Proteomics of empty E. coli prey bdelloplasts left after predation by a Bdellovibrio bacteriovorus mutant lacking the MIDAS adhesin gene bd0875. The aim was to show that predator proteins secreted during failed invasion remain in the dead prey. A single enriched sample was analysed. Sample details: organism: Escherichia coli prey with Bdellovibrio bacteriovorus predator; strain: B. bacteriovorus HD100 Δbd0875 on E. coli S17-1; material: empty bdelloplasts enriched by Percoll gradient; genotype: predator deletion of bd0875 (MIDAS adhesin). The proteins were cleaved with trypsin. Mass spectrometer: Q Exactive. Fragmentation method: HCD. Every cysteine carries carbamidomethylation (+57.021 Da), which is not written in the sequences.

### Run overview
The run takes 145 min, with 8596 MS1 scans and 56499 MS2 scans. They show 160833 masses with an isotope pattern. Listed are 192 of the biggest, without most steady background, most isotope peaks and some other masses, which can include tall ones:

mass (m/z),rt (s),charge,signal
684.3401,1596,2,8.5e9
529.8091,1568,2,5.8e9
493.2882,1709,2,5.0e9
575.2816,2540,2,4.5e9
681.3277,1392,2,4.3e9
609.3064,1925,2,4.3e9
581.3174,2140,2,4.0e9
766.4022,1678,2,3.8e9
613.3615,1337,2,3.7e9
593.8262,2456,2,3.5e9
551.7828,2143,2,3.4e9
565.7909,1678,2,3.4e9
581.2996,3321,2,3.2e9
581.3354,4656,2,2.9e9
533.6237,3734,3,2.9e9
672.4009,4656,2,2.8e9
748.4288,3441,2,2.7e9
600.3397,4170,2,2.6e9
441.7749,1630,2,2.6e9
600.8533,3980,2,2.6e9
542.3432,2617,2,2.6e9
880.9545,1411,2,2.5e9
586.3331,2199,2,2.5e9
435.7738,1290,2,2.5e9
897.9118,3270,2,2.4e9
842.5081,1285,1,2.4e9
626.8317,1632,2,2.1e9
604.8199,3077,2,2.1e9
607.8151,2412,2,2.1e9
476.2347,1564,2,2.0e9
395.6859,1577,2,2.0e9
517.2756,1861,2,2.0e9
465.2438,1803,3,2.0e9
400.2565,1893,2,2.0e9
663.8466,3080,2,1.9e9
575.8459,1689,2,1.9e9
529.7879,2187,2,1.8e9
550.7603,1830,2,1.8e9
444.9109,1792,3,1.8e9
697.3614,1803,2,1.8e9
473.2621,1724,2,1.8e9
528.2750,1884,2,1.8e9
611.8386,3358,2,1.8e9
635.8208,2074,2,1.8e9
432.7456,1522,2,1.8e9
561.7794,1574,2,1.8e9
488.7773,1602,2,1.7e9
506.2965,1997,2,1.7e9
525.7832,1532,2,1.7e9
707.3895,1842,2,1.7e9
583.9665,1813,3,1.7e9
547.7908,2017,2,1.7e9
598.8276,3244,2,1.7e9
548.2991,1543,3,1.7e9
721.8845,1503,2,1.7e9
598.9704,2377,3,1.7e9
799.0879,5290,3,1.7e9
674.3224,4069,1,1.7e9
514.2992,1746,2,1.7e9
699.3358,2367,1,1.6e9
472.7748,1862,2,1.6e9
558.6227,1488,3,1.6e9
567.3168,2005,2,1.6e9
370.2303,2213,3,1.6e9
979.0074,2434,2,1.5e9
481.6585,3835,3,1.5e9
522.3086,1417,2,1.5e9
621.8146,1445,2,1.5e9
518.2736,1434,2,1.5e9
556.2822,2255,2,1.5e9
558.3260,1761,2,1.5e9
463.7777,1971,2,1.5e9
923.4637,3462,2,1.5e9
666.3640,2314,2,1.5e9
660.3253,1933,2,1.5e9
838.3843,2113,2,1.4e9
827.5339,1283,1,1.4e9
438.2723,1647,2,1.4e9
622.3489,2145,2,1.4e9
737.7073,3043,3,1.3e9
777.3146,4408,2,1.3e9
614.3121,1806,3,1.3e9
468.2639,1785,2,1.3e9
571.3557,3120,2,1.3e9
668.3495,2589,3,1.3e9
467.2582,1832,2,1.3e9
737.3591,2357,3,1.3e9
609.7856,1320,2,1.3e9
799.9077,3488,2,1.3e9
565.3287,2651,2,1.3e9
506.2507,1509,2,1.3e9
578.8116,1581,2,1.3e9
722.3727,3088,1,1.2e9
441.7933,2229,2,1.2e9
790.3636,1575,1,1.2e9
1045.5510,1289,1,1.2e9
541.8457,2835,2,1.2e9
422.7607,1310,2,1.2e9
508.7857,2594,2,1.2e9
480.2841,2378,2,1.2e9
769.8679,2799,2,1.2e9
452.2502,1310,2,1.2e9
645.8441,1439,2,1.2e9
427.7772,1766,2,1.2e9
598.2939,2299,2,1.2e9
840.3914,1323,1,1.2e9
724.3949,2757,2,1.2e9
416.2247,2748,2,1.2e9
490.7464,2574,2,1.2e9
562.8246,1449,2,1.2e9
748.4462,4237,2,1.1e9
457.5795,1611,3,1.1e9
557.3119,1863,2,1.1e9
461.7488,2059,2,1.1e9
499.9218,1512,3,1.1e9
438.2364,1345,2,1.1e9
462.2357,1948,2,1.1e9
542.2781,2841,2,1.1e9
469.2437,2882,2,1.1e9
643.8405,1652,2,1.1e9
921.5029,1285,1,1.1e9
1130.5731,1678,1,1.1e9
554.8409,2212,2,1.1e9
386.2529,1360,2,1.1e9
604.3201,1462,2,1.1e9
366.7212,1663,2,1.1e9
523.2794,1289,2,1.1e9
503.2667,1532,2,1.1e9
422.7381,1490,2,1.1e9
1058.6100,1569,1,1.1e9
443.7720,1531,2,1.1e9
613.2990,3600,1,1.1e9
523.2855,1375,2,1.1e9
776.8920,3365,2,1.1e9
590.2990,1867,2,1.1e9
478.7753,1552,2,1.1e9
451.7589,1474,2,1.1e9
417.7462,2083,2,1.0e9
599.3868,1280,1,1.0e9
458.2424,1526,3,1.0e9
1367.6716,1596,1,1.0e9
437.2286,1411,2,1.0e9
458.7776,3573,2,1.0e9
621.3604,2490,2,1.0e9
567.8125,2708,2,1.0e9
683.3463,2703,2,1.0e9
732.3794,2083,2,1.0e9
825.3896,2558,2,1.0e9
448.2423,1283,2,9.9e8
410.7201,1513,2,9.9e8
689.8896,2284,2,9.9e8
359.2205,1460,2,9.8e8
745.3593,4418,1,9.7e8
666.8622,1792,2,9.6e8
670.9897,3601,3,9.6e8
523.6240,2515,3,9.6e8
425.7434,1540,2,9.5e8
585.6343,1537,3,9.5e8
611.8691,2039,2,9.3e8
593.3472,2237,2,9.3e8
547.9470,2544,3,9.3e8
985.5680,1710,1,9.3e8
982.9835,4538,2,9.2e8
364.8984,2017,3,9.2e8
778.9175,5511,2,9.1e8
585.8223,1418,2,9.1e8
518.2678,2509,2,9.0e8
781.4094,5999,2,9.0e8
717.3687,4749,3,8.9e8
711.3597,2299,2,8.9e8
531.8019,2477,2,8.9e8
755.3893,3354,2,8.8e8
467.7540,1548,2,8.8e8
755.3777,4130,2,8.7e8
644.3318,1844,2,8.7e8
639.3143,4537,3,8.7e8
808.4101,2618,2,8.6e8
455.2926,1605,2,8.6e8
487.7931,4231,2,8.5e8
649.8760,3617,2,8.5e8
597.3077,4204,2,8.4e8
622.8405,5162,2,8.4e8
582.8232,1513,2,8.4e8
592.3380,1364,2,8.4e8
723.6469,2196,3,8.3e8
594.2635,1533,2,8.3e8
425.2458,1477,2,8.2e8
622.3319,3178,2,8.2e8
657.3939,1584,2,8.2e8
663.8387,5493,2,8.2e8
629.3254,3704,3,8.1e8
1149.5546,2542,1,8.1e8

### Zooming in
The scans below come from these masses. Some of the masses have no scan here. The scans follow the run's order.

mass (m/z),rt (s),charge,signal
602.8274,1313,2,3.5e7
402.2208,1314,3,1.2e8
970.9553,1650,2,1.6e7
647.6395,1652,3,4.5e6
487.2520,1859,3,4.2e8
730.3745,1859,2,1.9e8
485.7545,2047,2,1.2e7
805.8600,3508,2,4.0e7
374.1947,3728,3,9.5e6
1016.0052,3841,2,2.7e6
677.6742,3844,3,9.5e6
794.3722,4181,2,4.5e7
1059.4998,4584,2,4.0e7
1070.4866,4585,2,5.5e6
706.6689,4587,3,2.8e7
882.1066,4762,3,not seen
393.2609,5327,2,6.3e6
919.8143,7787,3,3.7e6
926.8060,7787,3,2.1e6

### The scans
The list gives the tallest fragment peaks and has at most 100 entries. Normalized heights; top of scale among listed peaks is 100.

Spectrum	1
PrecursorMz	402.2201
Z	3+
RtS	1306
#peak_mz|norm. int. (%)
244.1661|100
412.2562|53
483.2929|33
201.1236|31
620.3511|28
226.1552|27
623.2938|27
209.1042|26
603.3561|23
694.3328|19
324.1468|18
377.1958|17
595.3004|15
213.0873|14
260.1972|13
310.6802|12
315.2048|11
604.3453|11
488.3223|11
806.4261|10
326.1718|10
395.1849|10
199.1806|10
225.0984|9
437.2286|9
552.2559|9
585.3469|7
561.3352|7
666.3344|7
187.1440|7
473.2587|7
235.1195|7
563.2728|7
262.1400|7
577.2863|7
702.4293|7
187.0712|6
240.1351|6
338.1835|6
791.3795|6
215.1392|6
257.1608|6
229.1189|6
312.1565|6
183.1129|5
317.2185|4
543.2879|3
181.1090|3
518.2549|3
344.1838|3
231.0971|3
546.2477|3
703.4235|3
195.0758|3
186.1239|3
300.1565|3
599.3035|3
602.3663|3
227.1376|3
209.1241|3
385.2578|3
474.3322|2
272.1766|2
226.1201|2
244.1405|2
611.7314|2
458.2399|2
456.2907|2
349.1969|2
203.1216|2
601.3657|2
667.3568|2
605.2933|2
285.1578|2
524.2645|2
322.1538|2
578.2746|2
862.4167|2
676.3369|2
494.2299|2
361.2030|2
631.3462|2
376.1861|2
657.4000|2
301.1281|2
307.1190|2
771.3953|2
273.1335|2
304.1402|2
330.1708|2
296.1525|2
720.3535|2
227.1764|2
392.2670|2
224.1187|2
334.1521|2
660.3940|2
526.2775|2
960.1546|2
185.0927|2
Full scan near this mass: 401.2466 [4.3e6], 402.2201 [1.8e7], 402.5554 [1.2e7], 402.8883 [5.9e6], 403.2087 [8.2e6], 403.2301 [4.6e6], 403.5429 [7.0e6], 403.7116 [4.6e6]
Annotated peaks:
y2 +PK: 244.17
y3 +A: 315.20
y4 +P: 412.26
y5 +A: 483.29
y6 +H: 620.35
y6 2+: 310.68
y7 +W: 806.43
y2-H2O: 226.16
y2-NH3: 227.14
int(APA): 240.14
int(ADL): 300.16
int(HAPA): 377.20
int(WHA): 395.18
int(LWH): 437.23
int(DLWH): 552.26
Sequence: VADLWHAPAPK
ID confidence: 0.99

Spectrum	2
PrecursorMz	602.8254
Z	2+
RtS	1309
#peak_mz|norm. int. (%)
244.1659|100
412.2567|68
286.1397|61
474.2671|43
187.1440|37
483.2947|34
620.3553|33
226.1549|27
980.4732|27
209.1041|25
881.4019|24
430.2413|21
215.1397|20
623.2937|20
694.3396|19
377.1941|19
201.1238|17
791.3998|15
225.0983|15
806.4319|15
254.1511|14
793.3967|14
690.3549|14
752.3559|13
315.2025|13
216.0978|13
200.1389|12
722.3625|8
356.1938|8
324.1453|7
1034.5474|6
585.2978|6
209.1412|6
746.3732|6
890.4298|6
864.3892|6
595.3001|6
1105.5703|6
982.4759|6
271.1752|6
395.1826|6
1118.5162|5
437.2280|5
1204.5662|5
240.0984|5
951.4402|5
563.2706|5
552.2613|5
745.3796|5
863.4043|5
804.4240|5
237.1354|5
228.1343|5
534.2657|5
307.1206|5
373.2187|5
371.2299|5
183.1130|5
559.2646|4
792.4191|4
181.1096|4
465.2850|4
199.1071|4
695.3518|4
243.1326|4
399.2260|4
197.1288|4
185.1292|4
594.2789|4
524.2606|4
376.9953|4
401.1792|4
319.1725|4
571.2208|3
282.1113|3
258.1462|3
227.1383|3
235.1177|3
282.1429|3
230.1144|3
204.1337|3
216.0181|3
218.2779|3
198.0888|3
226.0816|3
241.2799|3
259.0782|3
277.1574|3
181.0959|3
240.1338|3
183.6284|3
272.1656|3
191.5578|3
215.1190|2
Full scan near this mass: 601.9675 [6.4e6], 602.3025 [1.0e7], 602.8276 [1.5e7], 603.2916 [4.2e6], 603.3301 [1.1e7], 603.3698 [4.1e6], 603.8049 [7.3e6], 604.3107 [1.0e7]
The same neutral mass as scan 1, at another charge and at about the same time. Recurring here: scan 1's y2, y3, y4, y5, y6 and y7.
Annotated peaks:
y2 +PK: 244.17
y3 +A: 315.20
y4 +P: 412.26
y5 +A: 483.29
y6 +H: 620.36
y7 +W: 806.43
y9 +DL: 1034.55
y10 +A: 1105.57
b3 +VAD: 286.14
b4 +L: 399.23
b5 +W: 585.30
b6 +H: 722.36
b7 +A: 793.40
y2-H2O: 226.15
y2-NH3: 227.14
a3: 258.15
a4: 371.23
int(APA): 240.13
int(HAPA): 377.19
int(WHA): 395.18
int(LWH): 437.23
int(DLWH): 552.26
Sequence: VADLWHAPAPK
ID confidence: 0.99
Another precursor seems to contribute: GITINTSHVEYDTPTR, charge 3, m/z 601.97; its peaks: y3 373.22, y4 474.27, y6 752.36, y7 881.40, y8 980.47, y10 1204.57

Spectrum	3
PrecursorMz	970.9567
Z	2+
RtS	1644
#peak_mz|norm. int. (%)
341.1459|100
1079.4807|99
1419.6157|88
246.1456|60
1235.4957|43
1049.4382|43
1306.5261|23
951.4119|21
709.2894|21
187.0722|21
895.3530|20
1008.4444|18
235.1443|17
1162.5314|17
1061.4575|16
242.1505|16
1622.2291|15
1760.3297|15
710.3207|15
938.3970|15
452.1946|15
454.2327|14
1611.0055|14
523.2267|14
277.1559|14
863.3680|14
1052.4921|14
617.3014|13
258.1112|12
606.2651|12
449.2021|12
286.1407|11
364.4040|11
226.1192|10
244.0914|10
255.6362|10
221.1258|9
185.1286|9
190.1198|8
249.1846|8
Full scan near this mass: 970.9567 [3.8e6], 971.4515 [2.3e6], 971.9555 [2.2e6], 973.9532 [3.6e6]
Annotated peaks:
y2 +VQ: 246.15
b2 +LA: 185.13
b3 +G: 242.15
b10: 951.41
b11 +G: 1008.44
b12 +A: 1079.48
b16: 1419.62
b16 2+: 710.32
b12-H2O: 1061.46
int(GAP): 226.12
int(GEG): 244.09
int(AGE): 258.11
int(GDL): 286.14
int(PAGD): 341.15
int(GDLY): 449.20
int(PAGDL): 454.23
Sequence: LAGEGEAGEHGAPAGDLYVQ
ID confidence: 0.90

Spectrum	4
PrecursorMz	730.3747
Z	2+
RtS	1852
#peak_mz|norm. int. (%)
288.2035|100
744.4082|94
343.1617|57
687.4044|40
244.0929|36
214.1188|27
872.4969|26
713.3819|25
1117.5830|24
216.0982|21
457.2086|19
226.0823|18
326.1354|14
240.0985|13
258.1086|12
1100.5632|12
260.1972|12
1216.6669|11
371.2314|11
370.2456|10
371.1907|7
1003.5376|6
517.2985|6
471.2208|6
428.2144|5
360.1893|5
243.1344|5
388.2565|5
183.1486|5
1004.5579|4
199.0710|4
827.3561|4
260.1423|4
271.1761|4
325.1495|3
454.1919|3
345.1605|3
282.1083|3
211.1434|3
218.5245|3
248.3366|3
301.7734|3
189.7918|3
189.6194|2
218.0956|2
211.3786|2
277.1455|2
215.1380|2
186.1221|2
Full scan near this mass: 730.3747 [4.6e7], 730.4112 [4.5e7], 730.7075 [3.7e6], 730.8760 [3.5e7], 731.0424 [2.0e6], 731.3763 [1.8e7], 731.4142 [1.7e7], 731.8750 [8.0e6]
Annotated peaks:
y2 +LR: 288.20
y6: 744.41
y7 +K: 872.50
y8 +M: 1003.54
y9 +N: 1117.58
y10 +V: 1216.67
b2 +NE: 244.09
b3 +V: 343.16
b4 +N: 457.21
y2-NH3: 271.18
y9-NH3: 1100.56
b2-H2O: 226.08
b3-H2O: 325.15
b3-NH3: 326.14
a2: 216.10
int(PI-CO): 183.15
int(VN-CO): 186.12
int(PI): 211.14
int(VN): 214.12
int(MK): 260.14
int(VNM): 345.16
Sequence: NEVNMKPIMDLR
ID confidence: 0.99

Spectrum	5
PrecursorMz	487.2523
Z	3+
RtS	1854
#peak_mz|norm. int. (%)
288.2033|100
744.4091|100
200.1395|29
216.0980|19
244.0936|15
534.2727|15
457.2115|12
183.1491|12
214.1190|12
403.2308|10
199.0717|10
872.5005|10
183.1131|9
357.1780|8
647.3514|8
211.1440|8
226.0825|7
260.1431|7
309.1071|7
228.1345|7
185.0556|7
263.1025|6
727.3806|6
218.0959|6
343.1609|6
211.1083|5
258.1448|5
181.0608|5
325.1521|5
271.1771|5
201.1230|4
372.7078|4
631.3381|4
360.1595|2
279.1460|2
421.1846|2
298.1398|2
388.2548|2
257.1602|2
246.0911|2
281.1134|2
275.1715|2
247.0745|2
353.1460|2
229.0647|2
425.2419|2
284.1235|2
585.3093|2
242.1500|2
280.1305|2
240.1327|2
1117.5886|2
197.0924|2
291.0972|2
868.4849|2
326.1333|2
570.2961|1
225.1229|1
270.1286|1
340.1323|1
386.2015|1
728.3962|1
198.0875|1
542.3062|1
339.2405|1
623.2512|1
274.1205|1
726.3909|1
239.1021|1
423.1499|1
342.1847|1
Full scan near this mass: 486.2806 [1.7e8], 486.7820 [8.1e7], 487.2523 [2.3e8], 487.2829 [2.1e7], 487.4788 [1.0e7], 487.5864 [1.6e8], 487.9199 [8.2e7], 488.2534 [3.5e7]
Same neutral mass as scan 4, in a different charge state and at about the same time. The peaks in common include scan 4's b2, b3, y2, y6, y7 and y9.
Annotated peaks:
y2 +LR: 288.20
y3 +D: 403.23
y4 +M: 534.27
y5 +I: 647.35
y6 +P: 744.41
y6 2+: 372.71
y7 +K: 872.50
y9 +NM: 1117.59
b2 +NE: 244.09
b3 +V: 343.16
y2-NH3: 271.18
y3-NH3: 386.20
y6-H2O: 726.39
y6-NH3: 727.38
b2-H2O: 226.08
b3-H2O: 325.15
b3-NH3: 326.13
a2: 216.10
int(PI-CO): 183.15
int(PI): 211.14
int(VN): 214.12
int(NM-CO): 218.10
int(NM): 246.09
int(MD): 247.07
int(MK): 260.14
int(KPI): 339.24
int(PIM): 342.18
int(IMD): 360.16
int(PIMD): 457.21
int(PIMDL): 570.30
Sequence: NEVNMKPIMDLR
ID confidence: 0.99

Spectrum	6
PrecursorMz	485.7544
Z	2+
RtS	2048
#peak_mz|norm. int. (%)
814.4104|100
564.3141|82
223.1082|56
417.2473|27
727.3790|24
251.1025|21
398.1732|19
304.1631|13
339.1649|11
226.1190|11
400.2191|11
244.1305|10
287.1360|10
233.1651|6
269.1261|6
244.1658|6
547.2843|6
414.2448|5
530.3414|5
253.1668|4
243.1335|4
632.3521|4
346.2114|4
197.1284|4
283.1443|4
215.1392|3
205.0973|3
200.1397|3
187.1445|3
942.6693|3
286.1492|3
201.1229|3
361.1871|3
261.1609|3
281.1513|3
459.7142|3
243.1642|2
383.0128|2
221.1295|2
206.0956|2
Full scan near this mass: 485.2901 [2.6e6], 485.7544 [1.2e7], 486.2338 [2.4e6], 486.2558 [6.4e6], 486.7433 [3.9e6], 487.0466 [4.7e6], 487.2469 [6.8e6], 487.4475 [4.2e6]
Annotated peaks:
y2 +ER: 304.16
y3 +L: 417.25
y4 +F: 564.31
y5 +Y: 727.38
y6 +S: 814.41
b3 +GVS: 244.13
y2-H2O: 286.15
y2-NH3: 287.14
y3-NH3: 400.22
y4-NH3: 547.28
b3-H2O: 226.12
int(LE-CO): 215.14
int(SY-CO): 223.11
int(FL-CO): 233.17
int(LE): 243.13
int(SY): 251.10
int(FL): 261.16
int(SYF): 398.17
Sequence: GVSYFLER
ID confidence: 0.99

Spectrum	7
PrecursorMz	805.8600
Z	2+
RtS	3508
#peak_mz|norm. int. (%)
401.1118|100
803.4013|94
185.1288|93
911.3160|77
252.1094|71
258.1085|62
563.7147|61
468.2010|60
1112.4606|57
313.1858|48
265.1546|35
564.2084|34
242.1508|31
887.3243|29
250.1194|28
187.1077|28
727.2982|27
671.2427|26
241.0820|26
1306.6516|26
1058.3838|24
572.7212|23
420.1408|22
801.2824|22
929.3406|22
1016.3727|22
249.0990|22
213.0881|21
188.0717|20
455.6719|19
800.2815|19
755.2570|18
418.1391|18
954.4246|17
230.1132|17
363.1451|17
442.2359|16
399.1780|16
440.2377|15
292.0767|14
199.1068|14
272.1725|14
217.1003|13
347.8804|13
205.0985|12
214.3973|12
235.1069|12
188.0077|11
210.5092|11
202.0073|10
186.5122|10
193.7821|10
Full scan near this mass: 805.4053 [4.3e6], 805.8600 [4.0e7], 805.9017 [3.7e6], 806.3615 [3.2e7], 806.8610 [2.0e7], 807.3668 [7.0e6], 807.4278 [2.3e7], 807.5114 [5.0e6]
Annotated peaks:
y2 +VF: 265.15
b2 +AL: 185.13
b3 +Q: 313.19
b4 +E: 442.24
b9: 1112.46
Sequence: ALQECMQHNFSVF
ID confidence: 0.60

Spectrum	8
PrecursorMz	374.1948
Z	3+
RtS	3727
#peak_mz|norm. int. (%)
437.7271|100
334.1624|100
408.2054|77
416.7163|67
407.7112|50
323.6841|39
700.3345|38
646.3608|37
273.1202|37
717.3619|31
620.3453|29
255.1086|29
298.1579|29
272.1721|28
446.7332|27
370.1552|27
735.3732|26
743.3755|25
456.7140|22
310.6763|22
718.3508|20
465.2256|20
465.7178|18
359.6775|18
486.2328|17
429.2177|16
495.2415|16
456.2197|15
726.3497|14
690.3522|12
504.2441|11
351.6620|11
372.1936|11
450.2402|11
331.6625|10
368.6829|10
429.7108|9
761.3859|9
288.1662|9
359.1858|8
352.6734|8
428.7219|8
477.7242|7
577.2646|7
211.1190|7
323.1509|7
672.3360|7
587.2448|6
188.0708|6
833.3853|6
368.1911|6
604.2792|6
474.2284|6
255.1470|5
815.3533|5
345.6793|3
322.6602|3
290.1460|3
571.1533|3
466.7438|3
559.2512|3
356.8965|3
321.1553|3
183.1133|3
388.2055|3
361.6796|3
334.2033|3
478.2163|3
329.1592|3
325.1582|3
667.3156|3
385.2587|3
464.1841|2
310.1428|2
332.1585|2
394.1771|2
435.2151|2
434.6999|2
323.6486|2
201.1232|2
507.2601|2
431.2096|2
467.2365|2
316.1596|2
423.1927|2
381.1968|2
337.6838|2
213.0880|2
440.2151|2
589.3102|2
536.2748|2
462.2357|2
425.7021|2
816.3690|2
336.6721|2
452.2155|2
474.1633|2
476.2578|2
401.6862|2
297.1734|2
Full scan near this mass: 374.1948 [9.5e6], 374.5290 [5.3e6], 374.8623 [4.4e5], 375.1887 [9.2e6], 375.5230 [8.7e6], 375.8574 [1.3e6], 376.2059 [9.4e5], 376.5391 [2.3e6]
Annotated peaks: no ion series assigned
Sequence: no confident match

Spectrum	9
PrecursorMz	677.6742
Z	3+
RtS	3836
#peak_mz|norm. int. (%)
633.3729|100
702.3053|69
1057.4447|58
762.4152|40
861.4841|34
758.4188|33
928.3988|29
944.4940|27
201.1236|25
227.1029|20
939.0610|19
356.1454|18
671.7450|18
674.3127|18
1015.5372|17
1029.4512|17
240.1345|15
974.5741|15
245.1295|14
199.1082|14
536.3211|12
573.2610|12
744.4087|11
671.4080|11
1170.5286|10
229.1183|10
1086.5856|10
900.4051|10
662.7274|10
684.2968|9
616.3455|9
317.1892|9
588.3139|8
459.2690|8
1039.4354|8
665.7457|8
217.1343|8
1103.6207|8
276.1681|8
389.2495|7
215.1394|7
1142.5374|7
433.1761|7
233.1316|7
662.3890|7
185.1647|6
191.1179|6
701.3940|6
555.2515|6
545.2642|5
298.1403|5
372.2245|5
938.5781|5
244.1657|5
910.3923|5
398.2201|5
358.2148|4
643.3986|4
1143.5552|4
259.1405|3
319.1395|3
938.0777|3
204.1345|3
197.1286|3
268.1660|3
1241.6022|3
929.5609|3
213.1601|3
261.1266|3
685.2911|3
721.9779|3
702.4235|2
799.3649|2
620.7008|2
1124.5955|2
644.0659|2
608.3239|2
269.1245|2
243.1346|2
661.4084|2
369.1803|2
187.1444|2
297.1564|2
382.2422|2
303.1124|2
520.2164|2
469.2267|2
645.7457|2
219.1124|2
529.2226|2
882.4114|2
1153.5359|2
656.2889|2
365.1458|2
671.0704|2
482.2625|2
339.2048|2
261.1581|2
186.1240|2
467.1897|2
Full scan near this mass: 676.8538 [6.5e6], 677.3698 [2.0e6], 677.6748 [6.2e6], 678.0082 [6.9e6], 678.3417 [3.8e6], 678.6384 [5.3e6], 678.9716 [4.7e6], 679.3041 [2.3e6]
Annotated peaks:
y2 +TR: 276.17
y3 +L: 389.25
y4 +F: 536.32
y5 +P: 633.37
y5 2+: 317.19
y6 +E: 762.42
y7 +V: 861.48
y8 +L: 974.57
y9 +E: 1103.62
b5: 573.26
b6 +E: 702.31
b7 +P: 799.36
b8 +E: 928.40
b9 +E: 1057.44
b9 2+: 529.22
b10 +L: 1170.53
y2-NH3: 259.14
y3-NH3: 372.22
y3-H2O 2+: 186.12
y5-NH3: 616.35
y6-H2O: 744.41
y9-NH3: 1086.59
y10-NH3 2+: 608.32
b2-NH3: 269.12
b5-H2O: 555.25
b6-H2O: 684.30
b6-NH3: 685.29
b8-H2O: 910.39
b9-H2O: 1039.44
b9-H2O 2+: 520.22
a6: 674.31
a8: 900.41
a9: 1029.45
a10: 1142.54
int(LV-CO): 185.16
int(LT-CO): 187.14
int(LT-H2O): 197.13
int(EP-CO): 199.11
int(VE-CO): 201.12
int(LV): 213.16
int(LT): 215.14
int(PF-CO): 217.13
int(EP): 227.10
int(VE): 229.12
int(EL): 243.13
int(PF): 245.13
int(FL): 261.16
int(AEP): 298.14
int(EPE): 356.15
int(PFL): 358.21
int(PEEL): 469.23
Sequence: ERESAEPEELVEPFLTR
ID confidence: 0.99

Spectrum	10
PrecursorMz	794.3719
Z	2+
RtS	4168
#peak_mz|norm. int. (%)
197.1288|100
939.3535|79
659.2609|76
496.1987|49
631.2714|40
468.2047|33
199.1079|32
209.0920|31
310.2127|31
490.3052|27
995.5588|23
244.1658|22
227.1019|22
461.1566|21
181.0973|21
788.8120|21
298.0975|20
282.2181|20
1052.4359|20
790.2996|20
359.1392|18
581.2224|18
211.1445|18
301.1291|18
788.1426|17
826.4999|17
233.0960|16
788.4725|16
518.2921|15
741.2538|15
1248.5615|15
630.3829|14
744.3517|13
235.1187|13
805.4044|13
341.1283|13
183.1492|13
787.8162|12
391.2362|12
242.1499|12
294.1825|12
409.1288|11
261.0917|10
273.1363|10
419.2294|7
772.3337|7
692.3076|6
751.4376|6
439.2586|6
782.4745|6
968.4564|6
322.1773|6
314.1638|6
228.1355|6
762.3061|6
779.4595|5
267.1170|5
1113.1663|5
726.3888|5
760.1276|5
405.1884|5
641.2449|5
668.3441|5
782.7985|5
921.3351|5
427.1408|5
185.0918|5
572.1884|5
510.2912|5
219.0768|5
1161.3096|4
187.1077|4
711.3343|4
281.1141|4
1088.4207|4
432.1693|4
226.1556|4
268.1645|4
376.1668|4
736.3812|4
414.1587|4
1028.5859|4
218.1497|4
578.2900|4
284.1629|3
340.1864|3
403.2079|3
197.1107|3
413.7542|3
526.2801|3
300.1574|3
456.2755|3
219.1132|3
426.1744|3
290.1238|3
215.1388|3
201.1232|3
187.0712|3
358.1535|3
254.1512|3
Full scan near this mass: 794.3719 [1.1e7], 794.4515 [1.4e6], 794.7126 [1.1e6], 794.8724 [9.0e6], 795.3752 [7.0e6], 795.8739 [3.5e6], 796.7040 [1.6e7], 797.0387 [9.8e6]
Annotated peaks:
y4: 581.22
y5 +C: 741.25
y7 +PT: 939.35
y8 +I: 1052.44
y10 +PV: 1248.56
b2 +EP: 227.10
b3 +I: 340.19
y7-H2O: 921.34
b2-H2O: 209.09
b3-H2O: 322.18
b4-H2O: 419.23
b5-H2O: 518.29
a2: 199.11
int(IPV): 310.21
int(PTC-H2O): 341.13
int(PTC): 359.14
int(HYM): 432.17
int(PTCH): 496.20
int(PTCHY): 659.26
int(PVIPTC): 668.34
int(PTCHYM): 790.30
Sequence: EPIPVIPTCHYMM
ID confidence: 0.99

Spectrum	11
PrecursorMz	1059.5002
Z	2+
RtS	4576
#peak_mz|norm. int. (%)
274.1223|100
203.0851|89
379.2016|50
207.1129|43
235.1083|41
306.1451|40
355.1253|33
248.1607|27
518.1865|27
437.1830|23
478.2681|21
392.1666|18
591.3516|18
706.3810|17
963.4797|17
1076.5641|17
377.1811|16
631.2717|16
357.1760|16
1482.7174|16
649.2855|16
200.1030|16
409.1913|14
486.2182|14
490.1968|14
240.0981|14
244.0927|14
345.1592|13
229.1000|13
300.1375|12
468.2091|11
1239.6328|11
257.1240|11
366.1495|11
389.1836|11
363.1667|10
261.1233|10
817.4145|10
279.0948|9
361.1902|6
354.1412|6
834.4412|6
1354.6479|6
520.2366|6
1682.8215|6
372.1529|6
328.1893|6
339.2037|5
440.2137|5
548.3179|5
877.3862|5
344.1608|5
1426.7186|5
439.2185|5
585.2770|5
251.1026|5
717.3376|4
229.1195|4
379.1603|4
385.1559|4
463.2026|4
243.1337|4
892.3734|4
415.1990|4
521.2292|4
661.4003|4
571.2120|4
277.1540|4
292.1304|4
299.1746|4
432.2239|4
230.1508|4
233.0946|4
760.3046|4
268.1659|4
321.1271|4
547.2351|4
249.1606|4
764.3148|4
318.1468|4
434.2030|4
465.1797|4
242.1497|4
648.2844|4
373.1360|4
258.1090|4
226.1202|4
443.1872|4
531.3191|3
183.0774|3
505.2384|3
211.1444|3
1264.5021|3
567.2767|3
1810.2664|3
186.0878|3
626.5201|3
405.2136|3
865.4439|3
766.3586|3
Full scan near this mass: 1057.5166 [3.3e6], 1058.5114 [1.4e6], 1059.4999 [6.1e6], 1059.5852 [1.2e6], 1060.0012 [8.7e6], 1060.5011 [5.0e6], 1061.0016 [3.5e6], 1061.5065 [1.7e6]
Annotated peaks:
y2 +TK: 248.16
y3 +M: 379.20
y4 +V: 478.27
y5 +L: 591.35
y6 +D: 706.38
y7 +Q: 834.44
y8 +E: 963.48
y9 +L: 1076.56
y10 +Y: 1239.63
y11 +D: 1354.65
y13 +GA: 1482.72
b2 +AM: 203.09
b3 +A: 274.12
b4 +Y: 437.18
y2-H2O: 230.15
y3-H2O: 361.19
y7-NH3: 817.41
a4: 409.19
int(GAD): 244.09
int(AQG): 257.12
int(AYA): 306.15
int(DLV): 328.19
int(EQD-H2O): 355.13
int(QDL): 357.18
int(YAQ): 363.17
int(MAY): 366.15
int(QGAD): 372.15
int(EQD): 373.14
int(AYAQ): 434.20
int(LEQD): 486.22
Sequence: AMAYAQGADYLEQDLVMTK
ID confidence: 0.99

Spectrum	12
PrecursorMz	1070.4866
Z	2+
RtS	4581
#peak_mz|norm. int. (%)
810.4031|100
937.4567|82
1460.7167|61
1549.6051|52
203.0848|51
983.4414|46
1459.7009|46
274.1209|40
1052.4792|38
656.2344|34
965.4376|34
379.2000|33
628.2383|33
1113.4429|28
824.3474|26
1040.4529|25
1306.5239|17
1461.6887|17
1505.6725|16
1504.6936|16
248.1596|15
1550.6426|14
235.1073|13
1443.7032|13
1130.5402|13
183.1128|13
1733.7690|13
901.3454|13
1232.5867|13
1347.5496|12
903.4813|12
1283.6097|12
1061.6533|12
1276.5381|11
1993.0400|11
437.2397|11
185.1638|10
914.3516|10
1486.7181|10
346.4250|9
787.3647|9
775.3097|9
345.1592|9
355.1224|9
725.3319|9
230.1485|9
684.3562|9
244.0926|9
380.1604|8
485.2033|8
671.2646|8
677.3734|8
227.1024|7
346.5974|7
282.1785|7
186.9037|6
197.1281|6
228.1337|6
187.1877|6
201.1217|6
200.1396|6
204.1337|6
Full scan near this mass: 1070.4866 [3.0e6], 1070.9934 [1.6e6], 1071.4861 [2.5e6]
Annotated peaks:
y2 +TK: 248.16
y3 +M: 379.20
y13: 1504.69
b2 +AM: 203.08
b3 +A: 274.12
b9: 901.35
b12 +YLE: 1306.52
b14 +QD: 1549.61
y2-H2O: 230.15
Sequence: AMAYAQGADYLEQDLVMTK with a sodium ion in place of a proton (+21.982 Da) (unlocalised)
ID confidence: 0.40

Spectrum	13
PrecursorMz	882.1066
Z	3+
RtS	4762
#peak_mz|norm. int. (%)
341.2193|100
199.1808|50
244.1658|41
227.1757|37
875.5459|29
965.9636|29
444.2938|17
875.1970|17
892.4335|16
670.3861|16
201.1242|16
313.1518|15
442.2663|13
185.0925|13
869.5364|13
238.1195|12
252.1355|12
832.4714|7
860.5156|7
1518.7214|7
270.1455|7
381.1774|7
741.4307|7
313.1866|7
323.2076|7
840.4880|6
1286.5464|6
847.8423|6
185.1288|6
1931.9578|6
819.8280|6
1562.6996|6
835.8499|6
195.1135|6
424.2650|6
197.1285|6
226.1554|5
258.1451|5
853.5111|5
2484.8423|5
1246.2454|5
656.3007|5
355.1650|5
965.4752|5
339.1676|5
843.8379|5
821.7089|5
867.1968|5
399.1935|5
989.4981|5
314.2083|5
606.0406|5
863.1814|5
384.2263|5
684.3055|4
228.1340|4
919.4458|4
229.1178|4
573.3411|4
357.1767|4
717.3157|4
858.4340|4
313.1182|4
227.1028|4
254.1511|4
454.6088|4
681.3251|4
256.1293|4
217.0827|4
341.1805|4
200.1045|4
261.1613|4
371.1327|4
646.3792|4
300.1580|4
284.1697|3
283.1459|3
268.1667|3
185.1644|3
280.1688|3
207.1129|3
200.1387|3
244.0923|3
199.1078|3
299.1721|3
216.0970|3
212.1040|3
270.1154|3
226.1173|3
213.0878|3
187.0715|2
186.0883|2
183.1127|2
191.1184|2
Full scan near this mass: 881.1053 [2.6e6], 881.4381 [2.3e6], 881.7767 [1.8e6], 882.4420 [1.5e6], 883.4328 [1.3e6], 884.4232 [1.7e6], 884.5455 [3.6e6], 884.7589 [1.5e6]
Annotated peaks: no ion series assigned
Sequence: not identified

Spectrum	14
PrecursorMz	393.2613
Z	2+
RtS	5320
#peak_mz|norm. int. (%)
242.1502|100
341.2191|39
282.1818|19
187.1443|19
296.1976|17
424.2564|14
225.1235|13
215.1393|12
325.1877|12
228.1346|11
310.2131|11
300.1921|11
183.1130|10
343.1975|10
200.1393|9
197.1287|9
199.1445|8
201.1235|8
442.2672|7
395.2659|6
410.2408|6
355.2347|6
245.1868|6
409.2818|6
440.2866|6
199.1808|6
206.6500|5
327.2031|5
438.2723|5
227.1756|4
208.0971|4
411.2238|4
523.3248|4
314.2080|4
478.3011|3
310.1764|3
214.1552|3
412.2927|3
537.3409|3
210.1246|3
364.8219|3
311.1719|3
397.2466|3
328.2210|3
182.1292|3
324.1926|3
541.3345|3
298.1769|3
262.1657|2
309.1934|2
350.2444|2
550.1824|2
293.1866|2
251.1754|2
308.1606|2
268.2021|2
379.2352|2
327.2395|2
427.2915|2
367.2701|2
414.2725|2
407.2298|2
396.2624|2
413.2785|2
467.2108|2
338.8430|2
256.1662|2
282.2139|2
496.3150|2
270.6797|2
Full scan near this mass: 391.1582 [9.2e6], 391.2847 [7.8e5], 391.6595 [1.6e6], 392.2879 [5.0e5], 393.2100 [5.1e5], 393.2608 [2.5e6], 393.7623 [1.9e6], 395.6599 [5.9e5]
Annotated peaks: no ion series assigned
Sequence: no reliable match

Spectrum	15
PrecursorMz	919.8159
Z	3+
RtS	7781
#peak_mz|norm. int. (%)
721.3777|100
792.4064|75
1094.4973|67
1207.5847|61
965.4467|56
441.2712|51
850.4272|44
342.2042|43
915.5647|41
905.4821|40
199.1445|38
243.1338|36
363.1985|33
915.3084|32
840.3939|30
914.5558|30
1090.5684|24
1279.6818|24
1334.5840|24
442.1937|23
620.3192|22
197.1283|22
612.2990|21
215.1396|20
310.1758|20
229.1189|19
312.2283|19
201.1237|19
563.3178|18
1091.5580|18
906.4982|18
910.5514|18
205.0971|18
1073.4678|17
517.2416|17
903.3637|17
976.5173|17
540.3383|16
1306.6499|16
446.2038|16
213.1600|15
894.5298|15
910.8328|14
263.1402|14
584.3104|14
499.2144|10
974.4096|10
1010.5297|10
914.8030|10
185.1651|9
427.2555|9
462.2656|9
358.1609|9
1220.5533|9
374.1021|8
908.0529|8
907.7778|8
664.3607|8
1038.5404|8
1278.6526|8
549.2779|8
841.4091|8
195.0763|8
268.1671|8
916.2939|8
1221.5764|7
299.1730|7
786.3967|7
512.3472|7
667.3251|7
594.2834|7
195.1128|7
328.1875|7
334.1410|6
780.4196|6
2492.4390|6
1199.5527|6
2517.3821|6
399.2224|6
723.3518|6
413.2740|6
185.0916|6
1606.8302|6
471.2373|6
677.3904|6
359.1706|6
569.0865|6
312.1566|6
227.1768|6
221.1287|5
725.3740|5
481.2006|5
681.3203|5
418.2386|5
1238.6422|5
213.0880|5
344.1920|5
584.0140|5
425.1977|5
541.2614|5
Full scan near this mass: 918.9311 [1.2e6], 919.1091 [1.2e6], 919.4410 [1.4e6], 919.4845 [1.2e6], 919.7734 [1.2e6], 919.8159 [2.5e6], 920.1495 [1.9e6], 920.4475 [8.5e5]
Annotated peaks:
y3 +TSR: 363.20
y4 +V: 462.27
y5 +T: 563.32
y6 +T: 664.36
y7 +G: 721.38
y8 +E: 850.43
y9 +D: 965.45
y10 +E: 1094.50
y11 +L: 1207.58
y12 +V: 1306.65
b2 +VV: 199.14
b3 +L: 312.23
b4 +E: 441.27
b5 +V: 540.34
b11: 1038.54
a4: 413.27
a5: 512.35
int(VPA): 268.17
int(VLE): 342.20
int(LED): 358.16
int(DGIL): 399.22
int(PASAD): 442.19
int(PASADG): 499.21
Sequence: VVLEVPASADGILDAVLEDEGTTVTSR with an M+1 precursor
ID confidence: 0.99

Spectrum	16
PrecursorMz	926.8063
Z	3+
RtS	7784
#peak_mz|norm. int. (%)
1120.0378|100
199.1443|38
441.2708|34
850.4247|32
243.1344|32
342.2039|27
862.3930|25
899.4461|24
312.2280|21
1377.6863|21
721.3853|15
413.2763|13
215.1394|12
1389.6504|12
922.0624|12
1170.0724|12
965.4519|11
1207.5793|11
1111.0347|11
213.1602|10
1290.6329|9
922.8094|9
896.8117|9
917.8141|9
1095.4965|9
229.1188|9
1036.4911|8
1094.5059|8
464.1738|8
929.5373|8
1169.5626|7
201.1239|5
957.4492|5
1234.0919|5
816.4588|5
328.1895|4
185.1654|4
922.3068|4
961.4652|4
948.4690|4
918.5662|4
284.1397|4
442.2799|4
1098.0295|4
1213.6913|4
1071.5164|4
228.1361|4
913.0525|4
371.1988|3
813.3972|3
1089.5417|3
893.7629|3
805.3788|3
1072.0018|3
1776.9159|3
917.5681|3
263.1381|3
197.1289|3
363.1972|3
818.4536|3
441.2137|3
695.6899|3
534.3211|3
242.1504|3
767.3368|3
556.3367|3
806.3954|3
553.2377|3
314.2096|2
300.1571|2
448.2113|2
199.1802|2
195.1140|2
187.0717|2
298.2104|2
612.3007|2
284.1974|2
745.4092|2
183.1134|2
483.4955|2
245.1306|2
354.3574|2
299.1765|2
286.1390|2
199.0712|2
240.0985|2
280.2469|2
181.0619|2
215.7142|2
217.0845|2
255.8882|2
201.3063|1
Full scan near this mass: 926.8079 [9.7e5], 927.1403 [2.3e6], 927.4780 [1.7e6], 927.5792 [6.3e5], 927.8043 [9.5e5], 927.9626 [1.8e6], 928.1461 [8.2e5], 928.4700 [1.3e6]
Annotated peaks:
y3 +TSR: 363.20
y7: 721.39
y8 +E: 850.42
y9 +D: 965.45
y11 +LE: 1207.58
y13 +AV: 1377.69
y17 2+: 899.45
y21 2+: 1071.52
y22 2+ +P: 1120.04
y23 2+ +V: 1169.56
y24 2+ +E: 1234.09
y25 2+ +L: 1290.63
b2 +VV: 199.14
b3 +L: 312.23
b4 +E: 441.27
y22-H2O 2+: 1111.03
a4: 413.28
int(TV-H2O): 183.11
int(VL-CO): 185.17
int(AD): 187.07
int(VP): 197.13
int(TV): 201.12
int(VL): 213.16
int(LE-CO): 215.14
int(EV): 229.12
int(LE): 243.13
int(GIL): 284.20
int(DGI): 286.14
int(VLE): 342.20
y23 2+ iso1: 1170.07
Sequence: VVLEVPASADGILDAVLEDEGTTVTSR + a sodium ion in place of a proton (+21.982 Da) (site open)
ID confidence: 0.90

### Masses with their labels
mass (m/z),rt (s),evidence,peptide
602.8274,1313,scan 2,VADLWHAPAPK
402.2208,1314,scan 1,VADLWHAPAPK
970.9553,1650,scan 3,LAGEGEAGEHGAPAGDLYVQ
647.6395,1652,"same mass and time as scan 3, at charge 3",LAGEGEAGEHGAPAGDLYVQ
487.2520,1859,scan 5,NEVNMKPIMDLR
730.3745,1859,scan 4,NEVNMKPIMDLR
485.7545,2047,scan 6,GVSYFLER
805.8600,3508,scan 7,ALQECMQHNFSVF (uncertain)
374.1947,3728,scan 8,unassigned
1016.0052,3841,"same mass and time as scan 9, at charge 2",ERESAEPEELVEPFLTR
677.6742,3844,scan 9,ERESAEPEELVEPFLTR
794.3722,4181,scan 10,EPIPVIPTCHYMM
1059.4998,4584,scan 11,AMAYAQGADYLEQDLVMTK
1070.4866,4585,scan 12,"AMAYAQGADYLEQDLVMTK, carrying a sodium ion in place of a proton (+21.982 Da) at an undetermined site (only a guess)"
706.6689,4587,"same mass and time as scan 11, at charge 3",AMAYAQGADYLEQDLVMTK
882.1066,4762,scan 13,unassigned
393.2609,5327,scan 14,unassigned
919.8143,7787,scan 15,VVLEVPASADGILDAVLEDEGTTVTSR with an M+1 precursor
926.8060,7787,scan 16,"VVLEVPASADGILDAVLEDEGTTVTSR plus a sodium ion in place of a proton (+21.982 Da), site not determined"